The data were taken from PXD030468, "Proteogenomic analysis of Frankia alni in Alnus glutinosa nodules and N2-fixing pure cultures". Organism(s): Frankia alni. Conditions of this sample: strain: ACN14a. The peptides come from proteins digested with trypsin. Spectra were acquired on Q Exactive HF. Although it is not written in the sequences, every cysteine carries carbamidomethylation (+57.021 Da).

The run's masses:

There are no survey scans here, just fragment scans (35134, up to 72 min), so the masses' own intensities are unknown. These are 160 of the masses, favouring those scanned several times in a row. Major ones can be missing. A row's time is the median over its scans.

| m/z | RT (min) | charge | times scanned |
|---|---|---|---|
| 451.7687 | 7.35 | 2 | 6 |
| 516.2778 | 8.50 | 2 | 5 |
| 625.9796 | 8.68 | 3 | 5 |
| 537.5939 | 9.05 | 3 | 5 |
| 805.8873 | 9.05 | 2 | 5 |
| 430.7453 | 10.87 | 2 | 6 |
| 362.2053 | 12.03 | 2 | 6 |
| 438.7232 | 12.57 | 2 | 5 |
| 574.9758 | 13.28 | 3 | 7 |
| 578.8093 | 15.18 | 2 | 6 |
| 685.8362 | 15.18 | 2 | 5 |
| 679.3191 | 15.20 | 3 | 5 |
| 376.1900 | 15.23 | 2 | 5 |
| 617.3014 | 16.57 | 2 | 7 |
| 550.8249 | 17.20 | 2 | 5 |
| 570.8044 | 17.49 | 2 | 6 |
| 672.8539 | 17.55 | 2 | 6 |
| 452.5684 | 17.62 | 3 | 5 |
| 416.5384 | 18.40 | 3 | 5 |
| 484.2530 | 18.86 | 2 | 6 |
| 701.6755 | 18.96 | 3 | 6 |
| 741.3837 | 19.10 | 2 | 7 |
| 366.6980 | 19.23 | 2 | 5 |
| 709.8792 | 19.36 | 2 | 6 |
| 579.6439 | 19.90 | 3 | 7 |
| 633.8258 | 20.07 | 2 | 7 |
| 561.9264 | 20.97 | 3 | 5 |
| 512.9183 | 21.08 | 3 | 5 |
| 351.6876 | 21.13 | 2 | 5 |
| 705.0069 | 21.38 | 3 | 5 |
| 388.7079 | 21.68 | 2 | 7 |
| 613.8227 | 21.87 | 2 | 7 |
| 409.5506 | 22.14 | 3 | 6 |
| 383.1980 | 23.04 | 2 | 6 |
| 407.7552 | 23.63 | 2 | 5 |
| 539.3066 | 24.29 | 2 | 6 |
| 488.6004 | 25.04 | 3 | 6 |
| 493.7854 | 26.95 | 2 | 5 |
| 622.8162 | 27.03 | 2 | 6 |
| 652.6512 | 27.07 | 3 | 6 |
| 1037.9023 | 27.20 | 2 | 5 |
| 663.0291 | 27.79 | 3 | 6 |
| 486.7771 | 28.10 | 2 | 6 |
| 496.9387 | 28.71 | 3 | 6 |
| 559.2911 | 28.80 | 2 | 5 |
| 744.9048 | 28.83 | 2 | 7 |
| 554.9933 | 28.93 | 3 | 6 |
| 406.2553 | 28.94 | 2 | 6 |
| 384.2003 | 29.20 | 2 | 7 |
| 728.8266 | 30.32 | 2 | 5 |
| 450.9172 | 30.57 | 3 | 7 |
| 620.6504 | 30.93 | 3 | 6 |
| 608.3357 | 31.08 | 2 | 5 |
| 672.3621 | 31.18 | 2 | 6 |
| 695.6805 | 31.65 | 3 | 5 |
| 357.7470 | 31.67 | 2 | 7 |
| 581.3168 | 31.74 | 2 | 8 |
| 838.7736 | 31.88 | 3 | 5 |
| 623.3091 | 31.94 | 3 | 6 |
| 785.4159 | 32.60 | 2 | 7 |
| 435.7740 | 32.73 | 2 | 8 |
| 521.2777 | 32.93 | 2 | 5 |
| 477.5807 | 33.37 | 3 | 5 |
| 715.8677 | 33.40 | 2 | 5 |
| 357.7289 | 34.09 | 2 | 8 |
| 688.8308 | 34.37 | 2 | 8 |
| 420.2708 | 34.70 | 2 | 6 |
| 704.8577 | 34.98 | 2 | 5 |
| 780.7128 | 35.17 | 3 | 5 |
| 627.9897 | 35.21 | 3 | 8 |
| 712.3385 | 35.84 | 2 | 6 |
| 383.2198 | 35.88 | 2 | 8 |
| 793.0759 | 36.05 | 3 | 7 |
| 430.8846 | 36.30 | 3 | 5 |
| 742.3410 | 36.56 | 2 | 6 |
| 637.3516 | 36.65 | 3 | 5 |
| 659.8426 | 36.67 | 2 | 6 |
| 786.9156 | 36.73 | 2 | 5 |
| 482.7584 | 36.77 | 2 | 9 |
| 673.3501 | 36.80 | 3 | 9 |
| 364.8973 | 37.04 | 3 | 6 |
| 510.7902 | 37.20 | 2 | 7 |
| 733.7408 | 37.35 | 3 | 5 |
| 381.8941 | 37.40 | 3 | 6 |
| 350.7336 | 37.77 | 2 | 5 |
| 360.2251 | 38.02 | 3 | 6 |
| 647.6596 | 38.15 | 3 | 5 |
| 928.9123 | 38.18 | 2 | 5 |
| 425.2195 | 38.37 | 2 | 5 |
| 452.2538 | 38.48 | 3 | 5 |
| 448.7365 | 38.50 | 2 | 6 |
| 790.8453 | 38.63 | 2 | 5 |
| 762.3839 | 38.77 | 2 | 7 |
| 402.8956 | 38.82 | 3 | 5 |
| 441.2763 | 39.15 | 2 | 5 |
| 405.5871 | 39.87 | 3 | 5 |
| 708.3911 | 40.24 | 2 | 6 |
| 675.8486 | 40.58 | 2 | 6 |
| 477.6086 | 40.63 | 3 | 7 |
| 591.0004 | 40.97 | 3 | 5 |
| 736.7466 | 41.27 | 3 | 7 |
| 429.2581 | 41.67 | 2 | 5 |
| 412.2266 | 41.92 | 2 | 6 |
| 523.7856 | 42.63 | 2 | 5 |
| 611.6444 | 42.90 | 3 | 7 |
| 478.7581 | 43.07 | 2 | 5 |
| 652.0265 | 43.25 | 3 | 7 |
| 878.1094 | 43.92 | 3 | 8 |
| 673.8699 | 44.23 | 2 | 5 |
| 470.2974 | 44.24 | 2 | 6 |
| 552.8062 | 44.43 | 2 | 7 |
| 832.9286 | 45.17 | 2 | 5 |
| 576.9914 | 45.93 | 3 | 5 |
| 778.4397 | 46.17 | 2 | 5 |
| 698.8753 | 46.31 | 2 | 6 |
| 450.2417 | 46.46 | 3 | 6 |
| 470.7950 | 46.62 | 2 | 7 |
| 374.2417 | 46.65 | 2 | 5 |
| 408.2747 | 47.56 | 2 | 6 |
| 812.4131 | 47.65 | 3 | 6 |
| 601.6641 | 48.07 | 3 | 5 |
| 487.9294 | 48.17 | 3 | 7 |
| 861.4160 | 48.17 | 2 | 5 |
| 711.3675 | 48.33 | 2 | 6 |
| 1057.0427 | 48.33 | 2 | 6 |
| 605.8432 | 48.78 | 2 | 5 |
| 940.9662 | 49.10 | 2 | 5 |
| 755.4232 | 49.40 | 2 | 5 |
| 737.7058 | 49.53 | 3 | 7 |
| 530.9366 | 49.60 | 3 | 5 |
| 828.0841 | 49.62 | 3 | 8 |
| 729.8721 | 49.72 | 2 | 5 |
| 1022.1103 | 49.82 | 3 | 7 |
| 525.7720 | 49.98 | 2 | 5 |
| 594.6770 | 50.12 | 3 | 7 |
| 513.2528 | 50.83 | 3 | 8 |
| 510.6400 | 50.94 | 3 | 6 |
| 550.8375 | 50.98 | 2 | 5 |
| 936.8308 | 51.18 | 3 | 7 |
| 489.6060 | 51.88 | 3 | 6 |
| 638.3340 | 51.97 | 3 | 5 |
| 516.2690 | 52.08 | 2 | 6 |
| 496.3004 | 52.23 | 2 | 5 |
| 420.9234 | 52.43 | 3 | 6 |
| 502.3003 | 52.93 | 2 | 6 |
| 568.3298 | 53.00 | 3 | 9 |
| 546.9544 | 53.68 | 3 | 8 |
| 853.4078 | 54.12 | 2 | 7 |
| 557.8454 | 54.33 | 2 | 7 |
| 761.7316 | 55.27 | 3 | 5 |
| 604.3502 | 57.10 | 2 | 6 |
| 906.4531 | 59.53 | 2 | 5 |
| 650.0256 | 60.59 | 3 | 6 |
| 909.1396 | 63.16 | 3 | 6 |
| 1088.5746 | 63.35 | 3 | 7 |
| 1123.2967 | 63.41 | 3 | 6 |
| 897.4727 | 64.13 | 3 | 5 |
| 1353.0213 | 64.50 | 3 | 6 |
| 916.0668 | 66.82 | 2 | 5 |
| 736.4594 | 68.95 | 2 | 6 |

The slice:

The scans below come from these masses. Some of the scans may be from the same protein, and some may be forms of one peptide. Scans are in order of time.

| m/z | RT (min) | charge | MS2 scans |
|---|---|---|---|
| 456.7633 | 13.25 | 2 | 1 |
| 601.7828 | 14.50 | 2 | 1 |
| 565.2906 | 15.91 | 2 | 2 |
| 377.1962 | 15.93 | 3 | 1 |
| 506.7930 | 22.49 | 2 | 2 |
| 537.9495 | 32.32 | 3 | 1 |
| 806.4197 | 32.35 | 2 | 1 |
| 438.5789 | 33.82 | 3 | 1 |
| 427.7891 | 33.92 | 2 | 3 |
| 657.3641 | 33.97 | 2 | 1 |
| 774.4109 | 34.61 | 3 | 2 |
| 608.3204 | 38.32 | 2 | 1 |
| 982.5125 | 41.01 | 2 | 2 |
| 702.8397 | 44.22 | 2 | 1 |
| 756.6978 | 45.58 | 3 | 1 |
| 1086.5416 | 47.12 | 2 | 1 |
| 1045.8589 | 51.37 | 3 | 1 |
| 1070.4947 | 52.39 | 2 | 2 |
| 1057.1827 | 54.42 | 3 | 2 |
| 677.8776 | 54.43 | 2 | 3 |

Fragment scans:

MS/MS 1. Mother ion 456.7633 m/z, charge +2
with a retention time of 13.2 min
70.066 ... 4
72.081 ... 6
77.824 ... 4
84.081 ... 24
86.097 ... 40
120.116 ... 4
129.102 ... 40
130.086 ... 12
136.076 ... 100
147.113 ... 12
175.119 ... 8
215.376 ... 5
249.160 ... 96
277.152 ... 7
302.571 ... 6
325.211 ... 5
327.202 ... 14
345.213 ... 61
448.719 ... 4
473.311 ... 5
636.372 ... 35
First choice: YIYKPTK
Certainty: 95%
From: Uncharacterized protein (FRAAL6473, Q0RBT7)
Ions assigned: 70.066 (P immonium), 84.081 (K-NH3 immonium), 86.097 (L/I immonium), 129.102 (y1-H2O), 130.086 (y1-NH3), 136.076 (Y immonium), 147.113 (y1), 249.160 (a2), 277.152 (b2), 327.202 (y3-H2O), 345.213 (y3), 473.311 (y4), 636.372 (y5)

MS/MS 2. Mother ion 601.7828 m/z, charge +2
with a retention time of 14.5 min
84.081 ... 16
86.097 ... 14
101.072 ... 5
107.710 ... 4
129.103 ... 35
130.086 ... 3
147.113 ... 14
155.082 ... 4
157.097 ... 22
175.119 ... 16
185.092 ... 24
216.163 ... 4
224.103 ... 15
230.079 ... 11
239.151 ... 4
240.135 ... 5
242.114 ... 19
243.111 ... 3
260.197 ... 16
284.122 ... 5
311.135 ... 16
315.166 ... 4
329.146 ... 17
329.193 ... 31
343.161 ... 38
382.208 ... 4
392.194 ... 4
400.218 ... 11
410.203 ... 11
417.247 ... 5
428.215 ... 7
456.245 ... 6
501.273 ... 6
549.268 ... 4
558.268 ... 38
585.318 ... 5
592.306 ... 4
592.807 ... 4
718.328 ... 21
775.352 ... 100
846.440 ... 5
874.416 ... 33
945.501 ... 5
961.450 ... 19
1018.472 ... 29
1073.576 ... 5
First choice: SPGSVGGCATPGR
Certainty: 99%
From: Large ribosomal subunit protein uL3 (rplC, Q0RRS1)
Ions assigned: 155.082 (internal PG), 157.097 (a2), 175.119 (y1), 185.092 (b2), 224.103 (b3-H2O), 242.114 (b3), 311.135 (b4-H2O), 329.146 (b4), 329.193 (y3), 400.218 (a5), 410.203 (b5-H2O), 428.215 (b5), 501.273 (y5), 549.268 (y12-H2O^2), 558.268 (y12^2), 718.328 (y7), 775.352 (y8), 874.416 (y9), 961.450 (y10), 1018.472 (y11)

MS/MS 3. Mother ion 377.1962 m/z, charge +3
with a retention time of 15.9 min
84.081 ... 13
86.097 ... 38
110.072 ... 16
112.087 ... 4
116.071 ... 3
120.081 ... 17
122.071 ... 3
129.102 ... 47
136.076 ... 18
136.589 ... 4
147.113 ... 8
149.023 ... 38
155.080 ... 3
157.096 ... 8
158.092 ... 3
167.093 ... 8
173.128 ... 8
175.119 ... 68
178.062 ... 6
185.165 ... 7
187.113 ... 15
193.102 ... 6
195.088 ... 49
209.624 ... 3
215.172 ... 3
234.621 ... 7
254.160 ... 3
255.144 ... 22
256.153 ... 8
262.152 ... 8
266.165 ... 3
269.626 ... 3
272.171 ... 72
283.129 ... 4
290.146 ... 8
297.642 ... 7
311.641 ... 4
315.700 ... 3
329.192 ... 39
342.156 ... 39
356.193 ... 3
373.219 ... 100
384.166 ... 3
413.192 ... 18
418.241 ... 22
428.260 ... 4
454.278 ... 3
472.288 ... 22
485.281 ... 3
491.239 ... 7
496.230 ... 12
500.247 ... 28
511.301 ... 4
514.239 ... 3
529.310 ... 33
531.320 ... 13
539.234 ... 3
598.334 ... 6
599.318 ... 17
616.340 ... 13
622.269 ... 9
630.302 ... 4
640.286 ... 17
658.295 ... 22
First choice: GHFATSGVTPR
Certainty: 99%
From: Large ribosomal subunit protein uL3 (rplC, Q0RRS1)
Ions assigned: 110.072 (H immonium), 112.087 (R-NH3 immonium), 120.081 (F immonium), 129.102 (internal GV-CO), 136.589 (y2^2), 157.096 (internal GV), 158.092 (y1-NH3), 167.093 (a2), 175.119 (y1), 187.113 (y3^2), 195.088 (b2), 254.160 (y2-H2O), 255.144 (y2-NH3), 256.153 (y5-H2O^2), 272.171 (y2), 342.156 (b3), 356.193 (y3-NH3), 373.219 (y3), 413.192 (b4), 454.278 (y4-H2O), 472.288 (y4), 496.230 (b5-H2O), 511.301 (y5-H2O), 514.239 (b5), 529.310 (y5), 598.334 (y6-H2O), 599.318 (y6-NH3), 616.340 (y6), 630.302 (a7), 640.286 (b7-H2O), 658.295 (b7)

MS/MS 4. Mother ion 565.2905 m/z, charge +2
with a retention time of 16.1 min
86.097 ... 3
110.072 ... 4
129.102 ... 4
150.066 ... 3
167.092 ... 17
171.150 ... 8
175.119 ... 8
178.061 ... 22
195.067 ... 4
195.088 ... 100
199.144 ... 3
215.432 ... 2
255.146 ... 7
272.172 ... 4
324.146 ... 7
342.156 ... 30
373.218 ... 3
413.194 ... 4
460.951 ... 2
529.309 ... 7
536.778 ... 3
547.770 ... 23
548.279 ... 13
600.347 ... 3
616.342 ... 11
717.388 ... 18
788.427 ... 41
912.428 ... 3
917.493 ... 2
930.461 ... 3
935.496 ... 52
Same neutral mass as scan 3, at another charge and at about the same time. Shared peaks include scan 3's b2, b3, b4, y1, y2, y3, y5 and y6.
First choice: GHFATSGVTPR
Certainty: 99%
From: Large ribosomal subunit protein uL3 (rplC, Q0RRS1)
Ions assigned: 110.072 (H immonium), 167.092 (a2), 175.119 (y1), 195.088 (b2), 255.146 (y2-NH3), 272.172 (y2), 324.146 (b3-H2O), 342.156 (b3), 373.218 (y3), 413.194 (b4), 529.309 (y5), 536.778 (y10^2), 616.342 (y6), 717.388 (y7), 788.427 (y8), 917.493 (y9-H2O), 935.496 (y9)

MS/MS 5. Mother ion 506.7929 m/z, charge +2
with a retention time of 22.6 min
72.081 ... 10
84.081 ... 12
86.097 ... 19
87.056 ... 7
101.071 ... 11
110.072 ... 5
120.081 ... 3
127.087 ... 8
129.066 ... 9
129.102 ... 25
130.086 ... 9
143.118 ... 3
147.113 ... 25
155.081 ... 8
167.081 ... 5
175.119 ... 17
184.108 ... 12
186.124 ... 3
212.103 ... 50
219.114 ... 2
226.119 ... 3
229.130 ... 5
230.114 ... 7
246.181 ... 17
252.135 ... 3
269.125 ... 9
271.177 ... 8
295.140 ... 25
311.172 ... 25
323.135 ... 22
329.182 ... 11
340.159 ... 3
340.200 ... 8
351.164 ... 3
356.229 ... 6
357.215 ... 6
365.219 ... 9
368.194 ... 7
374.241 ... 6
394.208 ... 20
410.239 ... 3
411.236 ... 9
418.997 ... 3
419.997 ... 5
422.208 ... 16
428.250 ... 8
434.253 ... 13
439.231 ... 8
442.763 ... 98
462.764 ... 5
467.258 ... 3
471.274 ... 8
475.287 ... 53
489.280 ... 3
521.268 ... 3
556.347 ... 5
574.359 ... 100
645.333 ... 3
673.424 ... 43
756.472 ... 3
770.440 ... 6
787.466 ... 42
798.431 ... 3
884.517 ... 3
First choice: AGPNVVTQVK
Certainty: 99%
From: Large ribosomal subunit protein uL3 (rplC, Q0RRS1)
Ions assigned: 72.081 (V immonium), 84.081 (K-NH3 immonium), 87.056 (N immonium), 101.071 (a2), 127.087 (internal GP-CO), 129.066 (b2), 129.102 (y1-H2O), 130.086 (y1-NH3), 147.113 (y1), 155.081 (internal GP), 184.108 (internal PN-CO), 212.103 (internal PN), 226.119 (b3), 230.114 (internal TQ), 246.181 (y2), 269.125 (internal GPN), 311.172 (internal PNV), 323.135 (b4-NH3), 329.182 (internal VTQ), 340.159 (b4), 356.229 (y3-H2O), 357.215 (y3-NH3), 368.194 (internal GPNV), 374.241 (y3), 410.239 (internal PNVV), 411.236 (a5), 422.208 (b5-NH3), 428.250 (internal VVTQ), 434.253 (y8-NH3^2), 439.231 (b5), 442.763 (y8^2), 462.764 (y9-NH3^2), 471.274 (y9^2), 475.287 (y4), 521.268 (b6-NH3), 556.347 (y5-H2O), 574.359 (y5), 673.424 (y6), 770.440 (y7-NH3), 787.466 (y7), 884.517 (y8)

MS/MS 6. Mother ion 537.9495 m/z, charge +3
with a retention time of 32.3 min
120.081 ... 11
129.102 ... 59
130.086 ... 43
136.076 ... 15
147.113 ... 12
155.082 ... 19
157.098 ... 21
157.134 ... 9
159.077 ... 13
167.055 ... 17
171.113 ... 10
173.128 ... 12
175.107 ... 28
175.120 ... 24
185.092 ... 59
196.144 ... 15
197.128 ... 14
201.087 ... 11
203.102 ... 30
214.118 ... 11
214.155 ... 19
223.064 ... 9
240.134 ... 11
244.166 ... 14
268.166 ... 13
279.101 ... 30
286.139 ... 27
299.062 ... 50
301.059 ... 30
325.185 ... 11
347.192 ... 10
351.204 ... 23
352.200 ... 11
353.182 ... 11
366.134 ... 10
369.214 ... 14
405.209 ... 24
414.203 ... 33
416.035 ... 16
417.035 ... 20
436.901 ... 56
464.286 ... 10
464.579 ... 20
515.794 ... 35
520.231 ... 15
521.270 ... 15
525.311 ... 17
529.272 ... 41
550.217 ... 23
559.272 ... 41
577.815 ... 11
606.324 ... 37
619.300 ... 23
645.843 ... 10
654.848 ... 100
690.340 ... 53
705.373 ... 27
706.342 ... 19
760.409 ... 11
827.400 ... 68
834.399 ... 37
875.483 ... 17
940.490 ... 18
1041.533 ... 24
First choice: TTTPGLTIHAVDTER
Certainty: 99%
From: Large ribosomal subunit protein uL3 (rplC, Q0RRS1)
Ions assigned: 155.082 (internal PG), 171.113 (internal GL), 175.107 (a2), 175.120 (y1), 185.092 (b2-H2O), 203.102 (b2), 268.166 (internal PGL), 286.139 (b3-H2O), 352.200 (internal TIH), 369.214 (internal TPGL), 405.209 (y3), 414.203 (y7^2), 436.901 (y12^3), 520.231 (y4), 521.270 (y9^2), 577.815 (y10^2), 606.324 (y11^2), 619.300 (y5), 645.843 (b13-H2O^2), 654.848 (b13^2), 690.340 (y6), 705.373 (y13^2), 827.400 (y7), 940.490 (y8), 1041.533 (y9)

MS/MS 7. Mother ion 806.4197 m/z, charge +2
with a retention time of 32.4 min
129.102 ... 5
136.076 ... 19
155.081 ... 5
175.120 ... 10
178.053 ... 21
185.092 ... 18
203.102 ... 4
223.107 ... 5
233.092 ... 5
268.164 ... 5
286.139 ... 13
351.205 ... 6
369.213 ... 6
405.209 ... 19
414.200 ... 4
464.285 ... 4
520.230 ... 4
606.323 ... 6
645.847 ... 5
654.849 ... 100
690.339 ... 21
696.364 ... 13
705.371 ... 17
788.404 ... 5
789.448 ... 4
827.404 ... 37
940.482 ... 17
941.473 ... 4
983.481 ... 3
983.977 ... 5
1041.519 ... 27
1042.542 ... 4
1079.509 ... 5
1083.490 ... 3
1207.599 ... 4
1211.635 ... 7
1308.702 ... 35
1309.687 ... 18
Same neutral mass as scan 6, in a different charge state and at about the same time. The peaks in common include that scan's y4, y6, y7, y7^2, y8, y9, y11^2 and y13^2.
First choice: TTTPGLTIHAVDTER
Certainty: 99%
From: Large ribosomal subunit protein uL3 (rplC, Q0RRS1)
Ions assigned: 155.081 (internal PG), 175.120 (y1), 185.092 (b2-H2O), 203.102 (b2), 268.164 (internal PGL), 286.139 (b3-H2O), 369.213 (internal TPGL), 405.209 (y3), 414.200 (y7^2), 520.230 (y4), 606.323 (y11^2), 645.847 (b13-H2O^2), 654.849 (b13^2), 690.339 (y6), 696.364 (y13-H2O^2), 705.371 (y13^2), 827.404 (y7), 940.482 (y8), 1041.519 (y9), 1211.635 (y11), 1308.702 (b13)

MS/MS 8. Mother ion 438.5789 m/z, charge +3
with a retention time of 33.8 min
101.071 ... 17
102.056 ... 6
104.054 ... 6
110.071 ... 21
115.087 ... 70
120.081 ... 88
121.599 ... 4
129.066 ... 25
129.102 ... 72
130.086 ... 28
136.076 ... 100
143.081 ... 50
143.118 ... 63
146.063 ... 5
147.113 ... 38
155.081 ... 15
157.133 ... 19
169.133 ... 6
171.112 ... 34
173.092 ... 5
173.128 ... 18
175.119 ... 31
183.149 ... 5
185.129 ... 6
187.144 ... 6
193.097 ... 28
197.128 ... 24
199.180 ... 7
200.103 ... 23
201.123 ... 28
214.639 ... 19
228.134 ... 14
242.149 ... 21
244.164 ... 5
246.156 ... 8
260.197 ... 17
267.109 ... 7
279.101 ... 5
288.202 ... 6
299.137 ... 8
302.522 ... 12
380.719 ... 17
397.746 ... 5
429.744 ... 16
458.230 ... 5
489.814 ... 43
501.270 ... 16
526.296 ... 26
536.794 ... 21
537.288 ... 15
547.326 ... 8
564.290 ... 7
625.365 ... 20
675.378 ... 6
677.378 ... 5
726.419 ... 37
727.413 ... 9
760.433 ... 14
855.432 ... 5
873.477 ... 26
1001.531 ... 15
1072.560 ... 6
First choice: AAVAGAFTVHELK
Certainty: 99%
From: Uncharacterized protein (FRAAL6473, Q0RBT7)
Ions assigned: 102.056 (E immonium), 110.071 (H immonium), 115.087 (a2), 120.081 (F immonium), 129.102 (y1-H2O), 130.086 (y1-NH3), 143.081 (b2), 147.113 (y1), 200.103 (internal AGA), 228.134 (internal VAG), 242.149 (b3), 260.197 (y2), 501.270 (y9^2), 526.296 (y4), 536.794 (y10^2), 625.365 (y5), 726.419 (y6), 873.477 (y7), 1001.531 (y9), 1072.560 (y10)

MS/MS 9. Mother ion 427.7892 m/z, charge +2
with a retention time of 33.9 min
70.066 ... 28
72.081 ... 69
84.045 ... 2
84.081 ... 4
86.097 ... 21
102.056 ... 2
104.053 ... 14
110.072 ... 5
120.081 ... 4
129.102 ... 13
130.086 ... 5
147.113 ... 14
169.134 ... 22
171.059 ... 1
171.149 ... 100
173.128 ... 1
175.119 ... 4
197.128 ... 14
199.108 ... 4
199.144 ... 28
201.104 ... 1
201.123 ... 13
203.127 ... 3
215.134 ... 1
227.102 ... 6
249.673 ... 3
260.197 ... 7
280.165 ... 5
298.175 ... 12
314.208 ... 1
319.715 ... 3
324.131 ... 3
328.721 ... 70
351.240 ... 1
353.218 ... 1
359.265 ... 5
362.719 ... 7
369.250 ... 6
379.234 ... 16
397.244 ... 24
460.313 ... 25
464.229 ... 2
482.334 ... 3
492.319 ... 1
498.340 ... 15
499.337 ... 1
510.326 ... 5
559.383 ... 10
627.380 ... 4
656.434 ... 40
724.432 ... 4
First choice: VVPVTVIK
Certainty: 99%
From: Large ribosomal subunit protein uL3 (rplC, Q0RRS1)
Ions assigned: 70.066 (P immonium), 72.081 (V immonium), 84.081 (K-NH3 immonium), 86.097 (L/I immonium), 129.102 (y1-H2O), 130.086 (y1-NH3), 147.113 (y1), 169.134 (internal VP-CO), 171.149 (a2), 173.128 (internal VT-CO), 197.128 (internal VP), 199.144 (b2), 201.123 (internal VT), 260.197 (y2), 280.165 (internal PVT-H2O), 298.175 (internal PVT), 314.208 (internal TVI), 319.715 (y6-H2O^2), 328.721 (y6^2), 359.265 (y3), 369.250 (y7-H2O^2), 397.244 (internal VPVT), 460.313 (y4), 510.326 (internal PVTVI), 559.383 (y5), 656.434 (y6)

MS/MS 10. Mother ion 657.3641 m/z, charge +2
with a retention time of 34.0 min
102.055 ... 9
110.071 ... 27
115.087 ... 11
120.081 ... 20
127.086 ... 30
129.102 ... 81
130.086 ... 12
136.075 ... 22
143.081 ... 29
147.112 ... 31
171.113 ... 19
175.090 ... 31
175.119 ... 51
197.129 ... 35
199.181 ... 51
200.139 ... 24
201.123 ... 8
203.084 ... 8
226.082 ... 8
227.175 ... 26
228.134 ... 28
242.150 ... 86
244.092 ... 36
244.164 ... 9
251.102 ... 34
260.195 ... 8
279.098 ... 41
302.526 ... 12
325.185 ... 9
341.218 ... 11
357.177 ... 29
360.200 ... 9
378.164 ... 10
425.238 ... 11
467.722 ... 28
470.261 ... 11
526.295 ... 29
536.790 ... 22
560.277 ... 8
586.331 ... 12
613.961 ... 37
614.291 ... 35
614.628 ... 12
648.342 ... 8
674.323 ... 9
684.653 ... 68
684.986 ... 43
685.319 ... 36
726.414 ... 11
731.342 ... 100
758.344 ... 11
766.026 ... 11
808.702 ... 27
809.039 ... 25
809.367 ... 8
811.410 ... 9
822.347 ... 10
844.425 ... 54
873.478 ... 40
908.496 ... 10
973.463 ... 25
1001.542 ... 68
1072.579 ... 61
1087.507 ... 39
The same neutral mass as scan 8, at another charge and at about the same time. Recurring here: that scan's y1, y2, y4, y6, y7, y9, y10 and y10^2.
First choice: AAVAGAFTVHELK
Certainty: 99%
From: Uncharacterized protein (FRAAL6473, Q0RBT7)
Ions assigned: 102.055 (E immonium), 110.071 (H immonium), 115.087 (a2), 120.081 (F immonium), 129.102 (y1-H2O), 130.086 (y1-NH3), 143.081 (b2), 147.112 (y1), 228.134 (internal VAG), 242.150 (b3), 260.195 (y2), 526.295 (y4), 536.790 (y10^2), 586.331 (y11^2), 726.414 (y6), 873.478 (y7), 1001.542 (y9), 1072.579 (y10)

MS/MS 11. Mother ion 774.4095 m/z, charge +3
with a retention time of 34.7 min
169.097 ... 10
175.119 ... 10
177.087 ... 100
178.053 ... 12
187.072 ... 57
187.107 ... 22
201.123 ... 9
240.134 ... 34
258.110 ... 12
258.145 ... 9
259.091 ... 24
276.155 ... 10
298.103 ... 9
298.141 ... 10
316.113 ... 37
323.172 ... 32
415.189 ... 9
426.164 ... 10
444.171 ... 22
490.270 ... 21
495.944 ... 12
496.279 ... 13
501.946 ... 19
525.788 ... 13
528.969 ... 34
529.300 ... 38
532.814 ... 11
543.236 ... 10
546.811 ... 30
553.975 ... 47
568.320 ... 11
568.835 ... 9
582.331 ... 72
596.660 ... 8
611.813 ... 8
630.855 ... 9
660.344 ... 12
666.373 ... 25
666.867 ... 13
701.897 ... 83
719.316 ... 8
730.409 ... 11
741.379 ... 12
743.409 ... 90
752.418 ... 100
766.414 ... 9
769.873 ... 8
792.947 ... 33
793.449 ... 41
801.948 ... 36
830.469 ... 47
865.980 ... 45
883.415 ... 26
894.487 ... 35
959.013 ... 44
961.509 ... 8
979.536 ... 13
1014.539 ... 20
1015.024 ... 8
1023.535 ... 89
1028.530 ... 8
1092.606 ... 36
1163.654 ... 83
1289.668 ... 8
First choice: SAAKRPAPEAIAPAATVGAGEEVSA
Certainty: 99%
From: Large ribosomal subunit protein uL3 (rplC, Q0RRS1)
Ions assigned: 169.097 (internal PA), 177.087 (y2), 187.072 (internal GE), 187.107 (internal VS), 201.123 (internal TV), 240.134 (internal APA), 258.110 (internal AGE), 258.145 (y3-H2O), 259.091 (internal EE), 276.155 (y3), 298.103 (internal GEE-H2O), 298.141 (internal APE), 316.113 (internal GEE), 490.270 (b10^2), 546.811 (b11^2), 582.331 (b12^2), 630.855 (b13^2), 666.373 (b14^2), 701.897 (b15^2), 719.316 (y8), 743.409 (b16-H2O^2), 752.418 (b16^2), 792.947 (b17-H2O^2), 793.449 (b17-NH3^2), 801.948 (b17^2), 830.469 (b18^2), 865.980 (b19^2), 894.487 (b20^2), 959.013 (b21^2), 961.509 (b10-H2O), 979.536 (b10), 1014.539 (b22-H2O^2), 1015.024 (b22-NH3^2), 1023.535 (b22^2), 1092.606 (b11), 1163.654 (b12)

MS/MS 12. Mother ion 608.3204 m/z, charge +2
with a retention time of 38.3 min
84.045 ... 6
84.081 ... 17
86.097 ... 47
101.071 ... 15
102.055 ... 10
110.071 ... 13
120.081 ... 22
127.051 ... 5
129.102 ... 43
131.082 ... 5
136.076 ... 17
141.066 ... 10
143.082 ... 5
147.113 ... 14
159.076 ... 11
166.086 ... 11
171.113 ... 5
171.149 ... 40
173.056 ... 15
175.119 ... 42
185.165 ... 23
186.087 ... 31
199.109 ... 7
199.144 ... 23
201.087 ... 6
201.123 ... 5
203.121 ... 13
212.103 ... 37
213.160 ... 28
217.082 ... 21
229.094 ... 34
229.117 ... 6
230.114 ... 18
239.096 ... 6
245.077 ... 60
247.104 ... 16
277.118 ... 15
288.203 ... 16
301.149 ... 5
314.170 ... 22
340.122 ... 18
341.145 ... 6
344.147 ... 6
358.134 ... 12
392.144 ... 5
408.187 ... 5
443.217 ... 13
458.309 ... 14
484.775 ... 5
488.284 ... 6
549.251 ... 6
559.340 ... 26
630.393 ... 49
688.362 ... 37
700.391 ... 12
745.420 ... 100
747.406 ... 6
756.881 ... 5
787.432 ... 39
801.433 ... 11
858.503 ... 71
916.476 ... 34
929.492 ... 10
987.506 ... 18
First choice: GDGQLDATAVIR
Certainty: 99%
From: 3-hydroxyisobutyrate dehydrogenase (mmsB, Q0RCX7)
Ions assigned: 84.045 (Q-NH3 immonium), 86.097 (L/I immonium), 101.071 (Q immonium), 173.056 (b2), 175.119 (y1), 288.203 (y2), 340.122 (b4-H2O), 358.134 (b4), 458.309 (y4), 484.775 (y9-H2O^2), 630.393 (y6), 745.420 (y7), 858.503 (y8)

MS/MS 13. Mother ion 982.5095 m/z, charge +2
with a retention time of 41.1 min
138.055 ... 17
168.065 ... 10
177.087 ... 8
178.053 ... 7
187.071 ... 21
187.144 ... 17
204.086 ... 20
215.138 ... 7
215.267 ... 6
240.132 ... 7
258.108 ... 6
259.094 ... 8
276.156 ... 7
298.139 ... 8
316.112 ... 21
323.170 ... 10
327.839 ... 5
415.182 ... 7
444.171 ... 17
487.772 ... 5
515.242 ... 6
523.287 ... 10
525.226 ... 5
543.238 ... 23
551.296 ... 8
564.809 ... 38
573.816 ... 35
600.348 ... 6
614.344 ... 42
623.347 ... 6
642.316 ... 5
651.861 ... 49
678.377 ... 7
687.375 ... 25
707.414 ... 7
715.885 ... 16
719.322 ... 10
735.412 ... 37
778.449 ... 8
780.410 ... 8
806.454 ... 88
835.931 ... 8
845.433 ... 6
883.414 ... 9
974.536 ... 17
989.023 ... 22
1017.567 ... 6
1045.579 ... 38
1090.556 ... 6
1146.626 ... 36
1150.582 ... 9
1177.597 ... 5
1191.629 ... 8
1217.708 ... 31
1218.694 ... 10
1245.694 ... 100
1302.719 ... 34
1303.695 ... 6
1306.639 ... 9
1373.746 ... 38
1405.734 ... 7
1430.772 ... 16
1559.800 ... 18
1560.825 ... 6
Compared with scan 11, this peptide measures about 357.20 Da lighter. Shared peaks include scan 11's y2, y3 and y8. Moved by the same mass, divided by the ion's charge: that scan's b11 to 735.412 (b7 here), b12 to 806.454 (b8 here), b14^2 to 487.772 (b10^2 here), b15^2 to 523.287 (b11^2 here), b16^2 to 573.816 (b12^2 here).
First choice: RPAPEAIAPAATVGAGEEVSA
Certainty: 99%
From: Large ribosomal subunit protein uL3 (rplC, Q0RRS1)
Ions assigned: 177.087 (y2), 187.071 (internal GE), 240.132 (internal APA), 258.108 (internal AGE), 259.094 (internal EE), 276.156 (y3), 298.139 (internal APE), 316.112 (internal GEE), 415.182 (internal GEEV), 487.772 (b10^2), 523.287 (b11^2), 551.296 (b5), 564.809 (b12-H2O^2), 573.816 (b12^2), 614.344 (b13-H2O^2), 623.347 (b13^2), 651.861 (b14^2), 678.377 (b15-H2O^2), 687.375 (b15^2), 707.414 (a7), 715.885 (b16^2), 719.322 (y8), 735.412 (b7), 780.410 (b17^2), 806.454 (b8), 835.931 (b18-H2O^2), 974.536 (b10), 1045.579 (b11), 1146.626 (b12), 1245.694 (b13), 1302.719 (b14), 1373.746 (b15), 1430.772 (b16), 1559.800 (b17)

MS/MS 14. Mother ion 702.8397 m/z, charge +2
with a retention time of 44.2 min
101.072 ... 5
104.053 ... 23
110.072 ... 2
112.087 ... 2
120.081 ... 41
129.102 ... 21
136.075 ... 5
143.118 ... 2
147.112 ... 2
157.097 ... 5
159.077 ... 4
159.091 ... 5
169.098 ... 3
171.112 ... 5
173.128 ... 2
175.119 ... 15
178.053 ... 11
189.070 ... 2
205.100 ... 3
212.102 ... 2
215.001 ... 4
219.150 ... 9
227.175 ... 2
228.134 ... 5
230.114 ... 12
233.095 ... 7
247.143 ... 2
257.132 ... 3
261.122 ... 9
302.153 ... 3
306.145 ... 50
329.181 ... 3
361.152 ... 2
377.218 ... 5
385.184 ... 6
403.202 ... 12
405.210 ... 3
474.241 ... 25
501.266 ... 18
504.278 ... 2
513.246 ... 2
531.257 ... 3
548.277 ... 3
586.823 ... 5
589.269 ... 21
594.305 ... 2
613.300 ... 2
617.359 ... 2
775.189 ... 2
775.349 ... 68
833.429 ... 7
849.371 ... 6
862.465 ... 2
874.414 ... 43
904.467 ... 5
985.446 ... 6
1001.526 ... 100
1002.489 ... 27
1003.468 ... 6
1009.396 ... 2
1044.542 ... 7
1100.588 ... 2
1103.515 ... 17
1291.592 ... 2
First choice: LGMTQVWDANNR
Certainty: 99%
From: Large ribosomal subunit protein uL3 (rplC, Q0RRS1)
Ions assigned: 101.072 (Q immonium), 104.053 (M immonium), 112.087 (R-NH3 immonium), 143.118 (a2), 159.091 (W immonium), 171.112 (b2), 175.119 (y1), 189.070 (internal GM), 205.100 (internal MT-CO), 212.102 (internal TQ-H2O), 228.134 (internal QV), 230.114 (internal TQ), 233.095 (internal MT), 302.153 (b3), 329.181 (internal TQV), 361.152 (internal MTQ), 385.184 (b4-H2O), 403.202 (b4), 474.241 (y4), 513.246 (b5-H2O), 531.257 (b5), 589.269 (y5), 613.300 (b6-NH3), 775.349 (y6), 874.414 (y7), 985.446 (b9-NH3), 1103.515 (y9), 1291.592 (y11)
Looks chimeric with: SAFVPASEITVER (2+, m/z 703.37): 159.077 (b2), 306.145 (b3), 405.210 (b4), 504.278 (y4), 617.359 (y5), 904.467 (y8), 1001.526 (y9), 1100.588 (y10)

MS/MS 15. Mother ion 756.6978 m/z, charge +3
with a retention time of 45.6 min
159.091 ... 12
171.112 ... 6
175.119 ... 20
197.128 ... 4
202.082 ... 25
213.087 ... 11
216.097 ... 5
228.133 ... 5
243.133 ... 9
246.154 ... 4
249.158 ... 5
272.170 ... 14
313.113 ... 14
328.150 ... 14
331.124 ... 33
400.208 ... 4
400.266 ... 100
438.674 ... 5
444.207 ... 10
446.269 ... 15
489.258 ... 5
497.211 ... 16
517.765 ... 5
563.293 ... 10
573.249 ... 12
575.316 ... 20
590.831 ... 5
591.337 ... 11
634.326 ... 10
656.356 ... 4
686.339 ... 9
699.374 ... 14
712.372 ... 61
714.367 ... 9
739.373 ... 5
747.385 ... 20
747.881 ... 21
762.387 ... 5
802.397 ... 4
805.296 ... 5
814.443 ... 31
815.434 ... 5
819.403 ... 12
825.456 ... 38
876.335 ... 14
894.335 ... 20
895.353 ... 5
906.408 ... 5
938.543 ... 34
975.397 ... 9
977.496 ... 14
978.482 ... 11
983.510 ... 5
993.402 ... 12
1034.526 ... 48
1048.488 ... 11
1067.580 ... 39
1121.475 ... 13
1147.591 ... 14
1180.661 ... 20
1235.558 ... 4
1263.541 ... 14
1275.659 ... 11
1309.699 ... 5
First choice: TPDSDGYSAVQLGYGEIDPRK
Certainty: 90%
From: Large ribosomal subunit protein uL3 (rplC, Q0RRS1)
Ions assigned: 171.112 (a2), 400.266 (y3), 489.258 (y8^2), 517.765 (y9^2), 805.296 (b8-H2O), 814.443 (y7), 876.335 (b9-H2O), 894.335 (b9), 975.397 (b10-H2O), 977.496 (y8), 993.402 (b10), 1034.526 (y9), 1121.475 (b11), 1147.591 (y10), 1275.659 (y11)

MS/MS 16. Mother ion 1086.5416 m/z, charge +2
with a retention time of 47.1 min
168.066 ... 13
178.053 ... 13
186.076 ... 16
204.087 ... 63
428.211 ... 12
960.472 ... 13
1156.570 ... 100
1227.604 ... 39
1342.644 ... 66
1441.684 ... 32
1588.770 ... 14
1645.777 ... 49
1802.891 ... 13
First choice: AAEVGVGFVDAPVSGGQAGAEAGR
Certainty: 90%
From: 3-hydroxyisobutyrate dehydrogenase (mmsB, Q0RCX7)
Ions assigned: 428.211 (b5), 1156.570 (y13), 1227.604 (y14), 1342.644 (y15), 1441.684 (y16), 1588.770 (y17), 1645.777 (y18)

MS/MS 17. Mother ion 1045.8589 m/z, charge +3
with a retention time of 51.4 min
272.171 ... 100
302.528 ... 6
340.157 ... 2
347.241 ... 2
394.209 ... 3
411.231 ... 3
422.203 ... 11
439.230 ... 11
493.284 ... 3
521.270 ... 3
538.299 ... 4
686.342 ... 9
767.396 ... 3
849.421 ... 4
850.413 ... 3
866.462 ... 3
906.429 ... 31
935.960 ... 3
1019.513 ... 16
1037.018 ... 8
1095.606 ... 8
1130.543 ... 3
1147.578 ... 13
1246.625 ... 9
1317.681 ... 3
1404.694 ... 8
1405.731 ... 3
First choice: AGPNVVTQVKTPDSDGYSAVQLGYGEIDPR with an M+2 precursor
Certainty: 99%
From: Large ribosomal subunit protein uL3 (rplC, Q0RRS1)
Ions assigned: 272.171 (y2), 340.157 (b4), 411.231 (a5), 422.203 (b5-NH3), 439.230 (b5), 521.270 (b6-NH3), 538.299 (b6), 686.342 (y6), 767.396 (b8), 849.421 (y7), 866.462 (b9), 906.429 (y8), 935.960 (b19-NH3^2), 1019.513 (y9), 1095.606 (b11), 1130.543 (y10-NH3), 1147.578 (y10), 1246.625 (y11), 1317.681 (y12), 1404.694 (y13)

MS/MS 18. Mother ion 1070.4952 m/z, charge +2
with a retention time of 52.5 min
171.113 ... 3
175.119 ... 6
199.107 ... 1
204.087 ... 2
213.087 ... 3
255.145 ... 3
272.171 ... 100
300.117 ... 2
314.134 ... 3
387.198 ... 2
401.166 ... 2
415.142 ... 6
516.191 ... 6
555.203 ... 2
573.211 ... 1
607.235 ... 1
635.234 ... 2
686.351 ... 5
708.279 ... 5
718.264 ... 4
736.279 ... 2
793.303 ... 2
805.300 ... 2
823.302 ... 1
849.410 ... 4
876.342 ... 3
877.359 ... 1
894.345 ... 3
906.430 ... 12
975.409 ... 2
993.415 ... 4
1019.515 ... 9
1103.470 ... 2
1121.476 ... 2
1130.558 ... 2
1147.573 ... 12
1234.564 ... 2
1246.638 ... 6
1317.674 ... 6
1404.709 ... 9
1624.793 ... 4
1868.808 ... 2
Against scan 15, this peptide measures about 128.10 Da lighter. The peaks in common include that scan's b9, b10 and b11. Moved by the same mass: scan 15's y3 to 272.171 (y2 here), y7 to 686.351 (y6 here), y8 to 849.410 (y7 here), y9 to 906.430 (y8 here), y10 to 1019.515 (y9 here).
First choice: TPDSDGYSAVQLGYGEIDPR
Certainty: 99%
From: Large ribosomal subunit protein uL3 (rplC, Q0RRS1)
Ions assigned: 171.113 (a2), 175.119 (y1), 199.107 (b2), 213.087 (internal PD), 255.145 (y2-NH3), 272.171 (y2), 300.117 (internal PDS), 314.134 (b3), 387.198 (y3), 401.166 (b4), 415.142 (internal PDSD), 516.191 (b5), 555.203 (b6-H2O), 573.211 (b6), 635.234 (internal PDSDGY), 686.351 (y6), 708.279 (a7), 718.264 (b7-H2O), 736.279 (b7), 805.300 (b8-H2O), 823.302 (b8), 849.410 (y7), 876.342 (b9-H2O), 894.345 (b9), 906.430 (y8), 975.409 (b10-H2O), 993.415 (b10), 1019.515 (y9), 1103.470 (b11-H2O), 1121.476 (b11), 1147.573 (y10), 1234.564 (b12), 1246.638 (y11), 1317.674 (y12), 1404.709 (y13), 1624.793 (y15), 1868.808 (b18)

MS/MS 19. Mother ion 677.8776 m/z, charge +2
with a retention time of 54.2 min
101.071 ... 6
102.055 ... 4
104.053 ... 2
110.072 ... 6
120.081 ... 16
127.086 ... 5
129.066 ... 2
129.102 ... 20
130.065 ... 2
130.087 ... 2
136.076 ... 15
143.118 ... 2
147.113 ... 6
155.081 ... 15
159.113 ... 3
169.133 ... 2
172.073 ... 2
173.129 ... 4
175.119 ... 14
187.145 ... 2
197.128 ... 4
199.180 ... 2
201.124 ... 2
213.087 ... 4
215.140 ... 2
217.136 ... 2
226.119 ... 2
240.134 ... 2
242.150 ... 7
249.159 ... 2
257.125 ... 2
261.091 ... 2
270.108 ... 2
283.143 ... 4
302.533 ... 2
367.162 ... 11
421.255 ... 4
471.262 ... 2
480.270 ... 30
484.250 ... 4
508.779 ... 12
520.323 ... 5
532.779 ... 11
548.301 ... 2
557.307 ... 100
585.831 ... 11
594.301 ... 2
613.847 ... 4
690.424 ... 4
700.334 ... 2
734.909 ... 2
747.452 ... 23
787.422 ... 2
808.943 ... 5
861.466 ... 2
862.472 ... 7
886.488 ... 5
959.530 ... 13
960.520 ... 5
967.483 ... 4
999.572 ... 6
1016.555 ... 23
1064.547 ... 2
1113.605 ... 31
First choice: GAIPGPDGGLVFVR
Certainty: 99%
From: Large ribosomal subunit protein uL3 (rplC, Q0RRS1)
Ions assigned: 101.071 (a2), 120.081 (F immonium), 127.086 (internal PG-CO), 129.066 (b2), 155.081 (internal PG), 175.119 (y1), 213.087 (internal PD), 242.150 (b3), 270.108 (internal GPD), 367.162 (internal PGPD), 421.255 (y3), 471.262 (y9-H2O^2), 480.270 (y9^2), 508.779 (y10^2), 520.323 (y4), 548.301 (y11-H2O^2), 557.307 (y11^2), 613.847 (y12^2), 690.424 (y6), 747.452 (y7), 862.472 (y8), 959.530 (y9), 1016.555 (y10), 1113.605 (y11)

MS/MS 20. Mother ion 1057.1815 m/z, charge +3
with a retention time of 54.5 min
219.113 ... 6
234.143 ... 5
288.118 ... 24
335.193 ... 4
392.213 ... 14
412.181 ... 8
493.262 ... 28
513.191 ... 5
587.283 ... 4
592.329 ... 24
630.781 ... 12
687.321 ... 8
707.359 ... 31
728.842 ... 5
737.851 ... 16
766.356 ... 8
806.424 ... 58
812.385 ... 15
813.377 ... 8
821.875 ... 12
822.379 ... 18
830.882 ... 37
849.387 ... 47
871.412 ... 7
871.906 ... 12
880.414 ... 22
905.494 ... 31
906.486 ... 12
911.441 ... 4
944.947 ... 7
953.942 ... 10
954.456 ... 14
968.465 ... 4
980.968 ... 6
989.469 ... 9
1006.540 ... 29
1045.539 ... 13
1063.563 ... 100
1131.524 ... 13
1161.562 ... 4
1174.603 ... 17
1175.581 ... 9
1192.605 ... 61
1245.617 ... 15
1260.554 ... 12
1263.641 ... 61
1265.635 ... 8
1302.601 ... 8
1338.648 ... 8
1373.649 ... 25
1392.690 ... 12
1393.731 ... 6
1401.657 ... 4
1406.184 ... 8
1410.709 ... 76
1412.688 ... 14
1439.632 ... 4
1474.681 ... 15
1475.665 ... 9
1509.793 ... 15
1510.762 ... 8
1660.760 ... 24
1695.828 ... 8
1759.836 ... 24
First choice: TADAGNYRPGQELTGEVFAEGTVVDVTGTSK
Certainty: 99%
From: Large ribosomal subunit protein uL3 (rplC, Q0RRS1)
Ions assigned: 219.113 (internal FA), 234.143 (y2), 288.118 (b3), 335.193 (y3), 392.213 (y4), 412.181 (internal PGQE), 493.262 (y5), 513.191 (b6-NH3), 592.329 (y6), 630.781 (b12^2), 687.321 (b13^2), 707.359 (y7), 728.842 (b14-H2O^2), 737.851 (b14^2), 766.356 (b15^2), 806.424 (y8), 821.875 (b16-H2O^2), 822.379 (b16-NH3^2), 830.882 (b16^2), 849.387 (b8), 871.412 (b17-H2O^2), 871.906 (b17-NH3^2), 880.414 (b17^2), 905.494 (y9), 944.947 (b18-H2O^2), 953.942 (b18^2), 980.968 (b19-NH3^2), 989.469 (b19^2), 1006.540 (y10), 1045.539 (y11-H2O), 1063.563 (y11), 1131.524 (b11), 1174.603 (y12-H2O), 1175.581 (y12-NH3), 1192.605 (y12), 1245.617 (y13-H2O), 1260.554 (b12), 1263.641 (y13), 1373.649 (b13), 1392.690 (y14-H2O), 1406.184 (y27^2), 1410.709 (y14), 1474.681 (b14), 1509.793 (y15), 1660.760 (b16), 1695.828 (y17), 1759.836 (b17)

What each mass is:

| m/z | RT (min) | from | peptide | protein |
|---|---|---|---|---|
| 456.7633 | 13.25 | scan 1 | YIYKPTK | Uncharacterized protein (Q0RBT7) |
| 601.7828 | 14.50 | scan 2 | SPGSVGGCATPGR | rplC |
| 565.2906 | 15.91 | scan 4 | GHFATSGVTPR | rplC |
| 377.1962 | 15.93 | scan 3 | GHFATSGVTPR | rplC |
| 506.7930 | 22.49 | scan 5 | AGPNVVTQVK | rplC |
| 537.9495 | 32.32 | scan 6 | TTTPGLTIHAVDTER | rplC |
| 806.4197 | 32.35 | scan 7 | TTTPGLTIHAVDTER | rplC |
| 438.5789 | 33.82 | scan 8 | AAVAGAFTVHELK | Uncharacterized protein (Q0RBT7) |
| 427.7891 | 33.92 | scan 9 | VVPVTVIK | rplC |
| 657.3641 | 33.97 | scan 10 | AAVAGAFTVHELK | Uncharacterized protein (Q0RBT7) |
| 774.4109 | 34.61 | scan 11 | SAAKRPAPEAIAPAATVGAGEEVSA | rplC |
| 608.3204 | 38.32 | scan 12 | GDGQLDATAVIR | mmsB |
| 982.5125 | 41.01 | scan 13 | RPAPEAIAPAATVGAGEEVSA | rplC |
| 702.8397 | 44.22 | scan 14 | LGMTQVWDANNR | rplC |
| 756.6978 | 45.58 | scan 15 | TPDSDGYSAVQLGYGEIDPRK | rplC |
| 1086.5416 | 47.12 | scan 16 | AAEVGVGFVDAPVSGGQAGAEAGR | mmsB |
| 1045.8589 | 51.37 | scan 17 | AGPNVVTQVKTPDSDGYSAVQLGYGEIDPR with an M+2 precursor | rplC |
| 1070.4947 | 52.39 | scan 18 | TPDSDGYSAVQLGYGEIDPR | rplC |
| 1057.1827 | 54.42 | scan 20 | TADAGNYRPGQELTGEVFAEGTVVDVTGTSK | rplC |
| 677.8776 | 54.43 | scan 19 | GAIPGPDGGLVFVR | rplC |

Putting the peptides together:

- Scans 1, 8 and 10: 2 peptides of Uncharacterized protein (FRAAL6473, Q0RBT7). These scans cover residues 69-75 and 93-105 of its 177 residues.
- Scans 2, 3, 4, 5, 6, 7, 9, 11, 13, 14, 15, 17, 18, 19 and 20: 13 peptides of Large ribosomal subunit protein uL3 (rplC, Q0RRS1). These scans cover residues 14-64, 71-81, 89-119, 147-159, 175-189 and 196-234 of its 234 residues.
- Scans 12 and 16: 2 peptides of 3-hydroxyisobutyrate dehydrogenase (mmsB, Q0RCX7). These scans cover residues 109-132 and 272-283 of its 313 residues.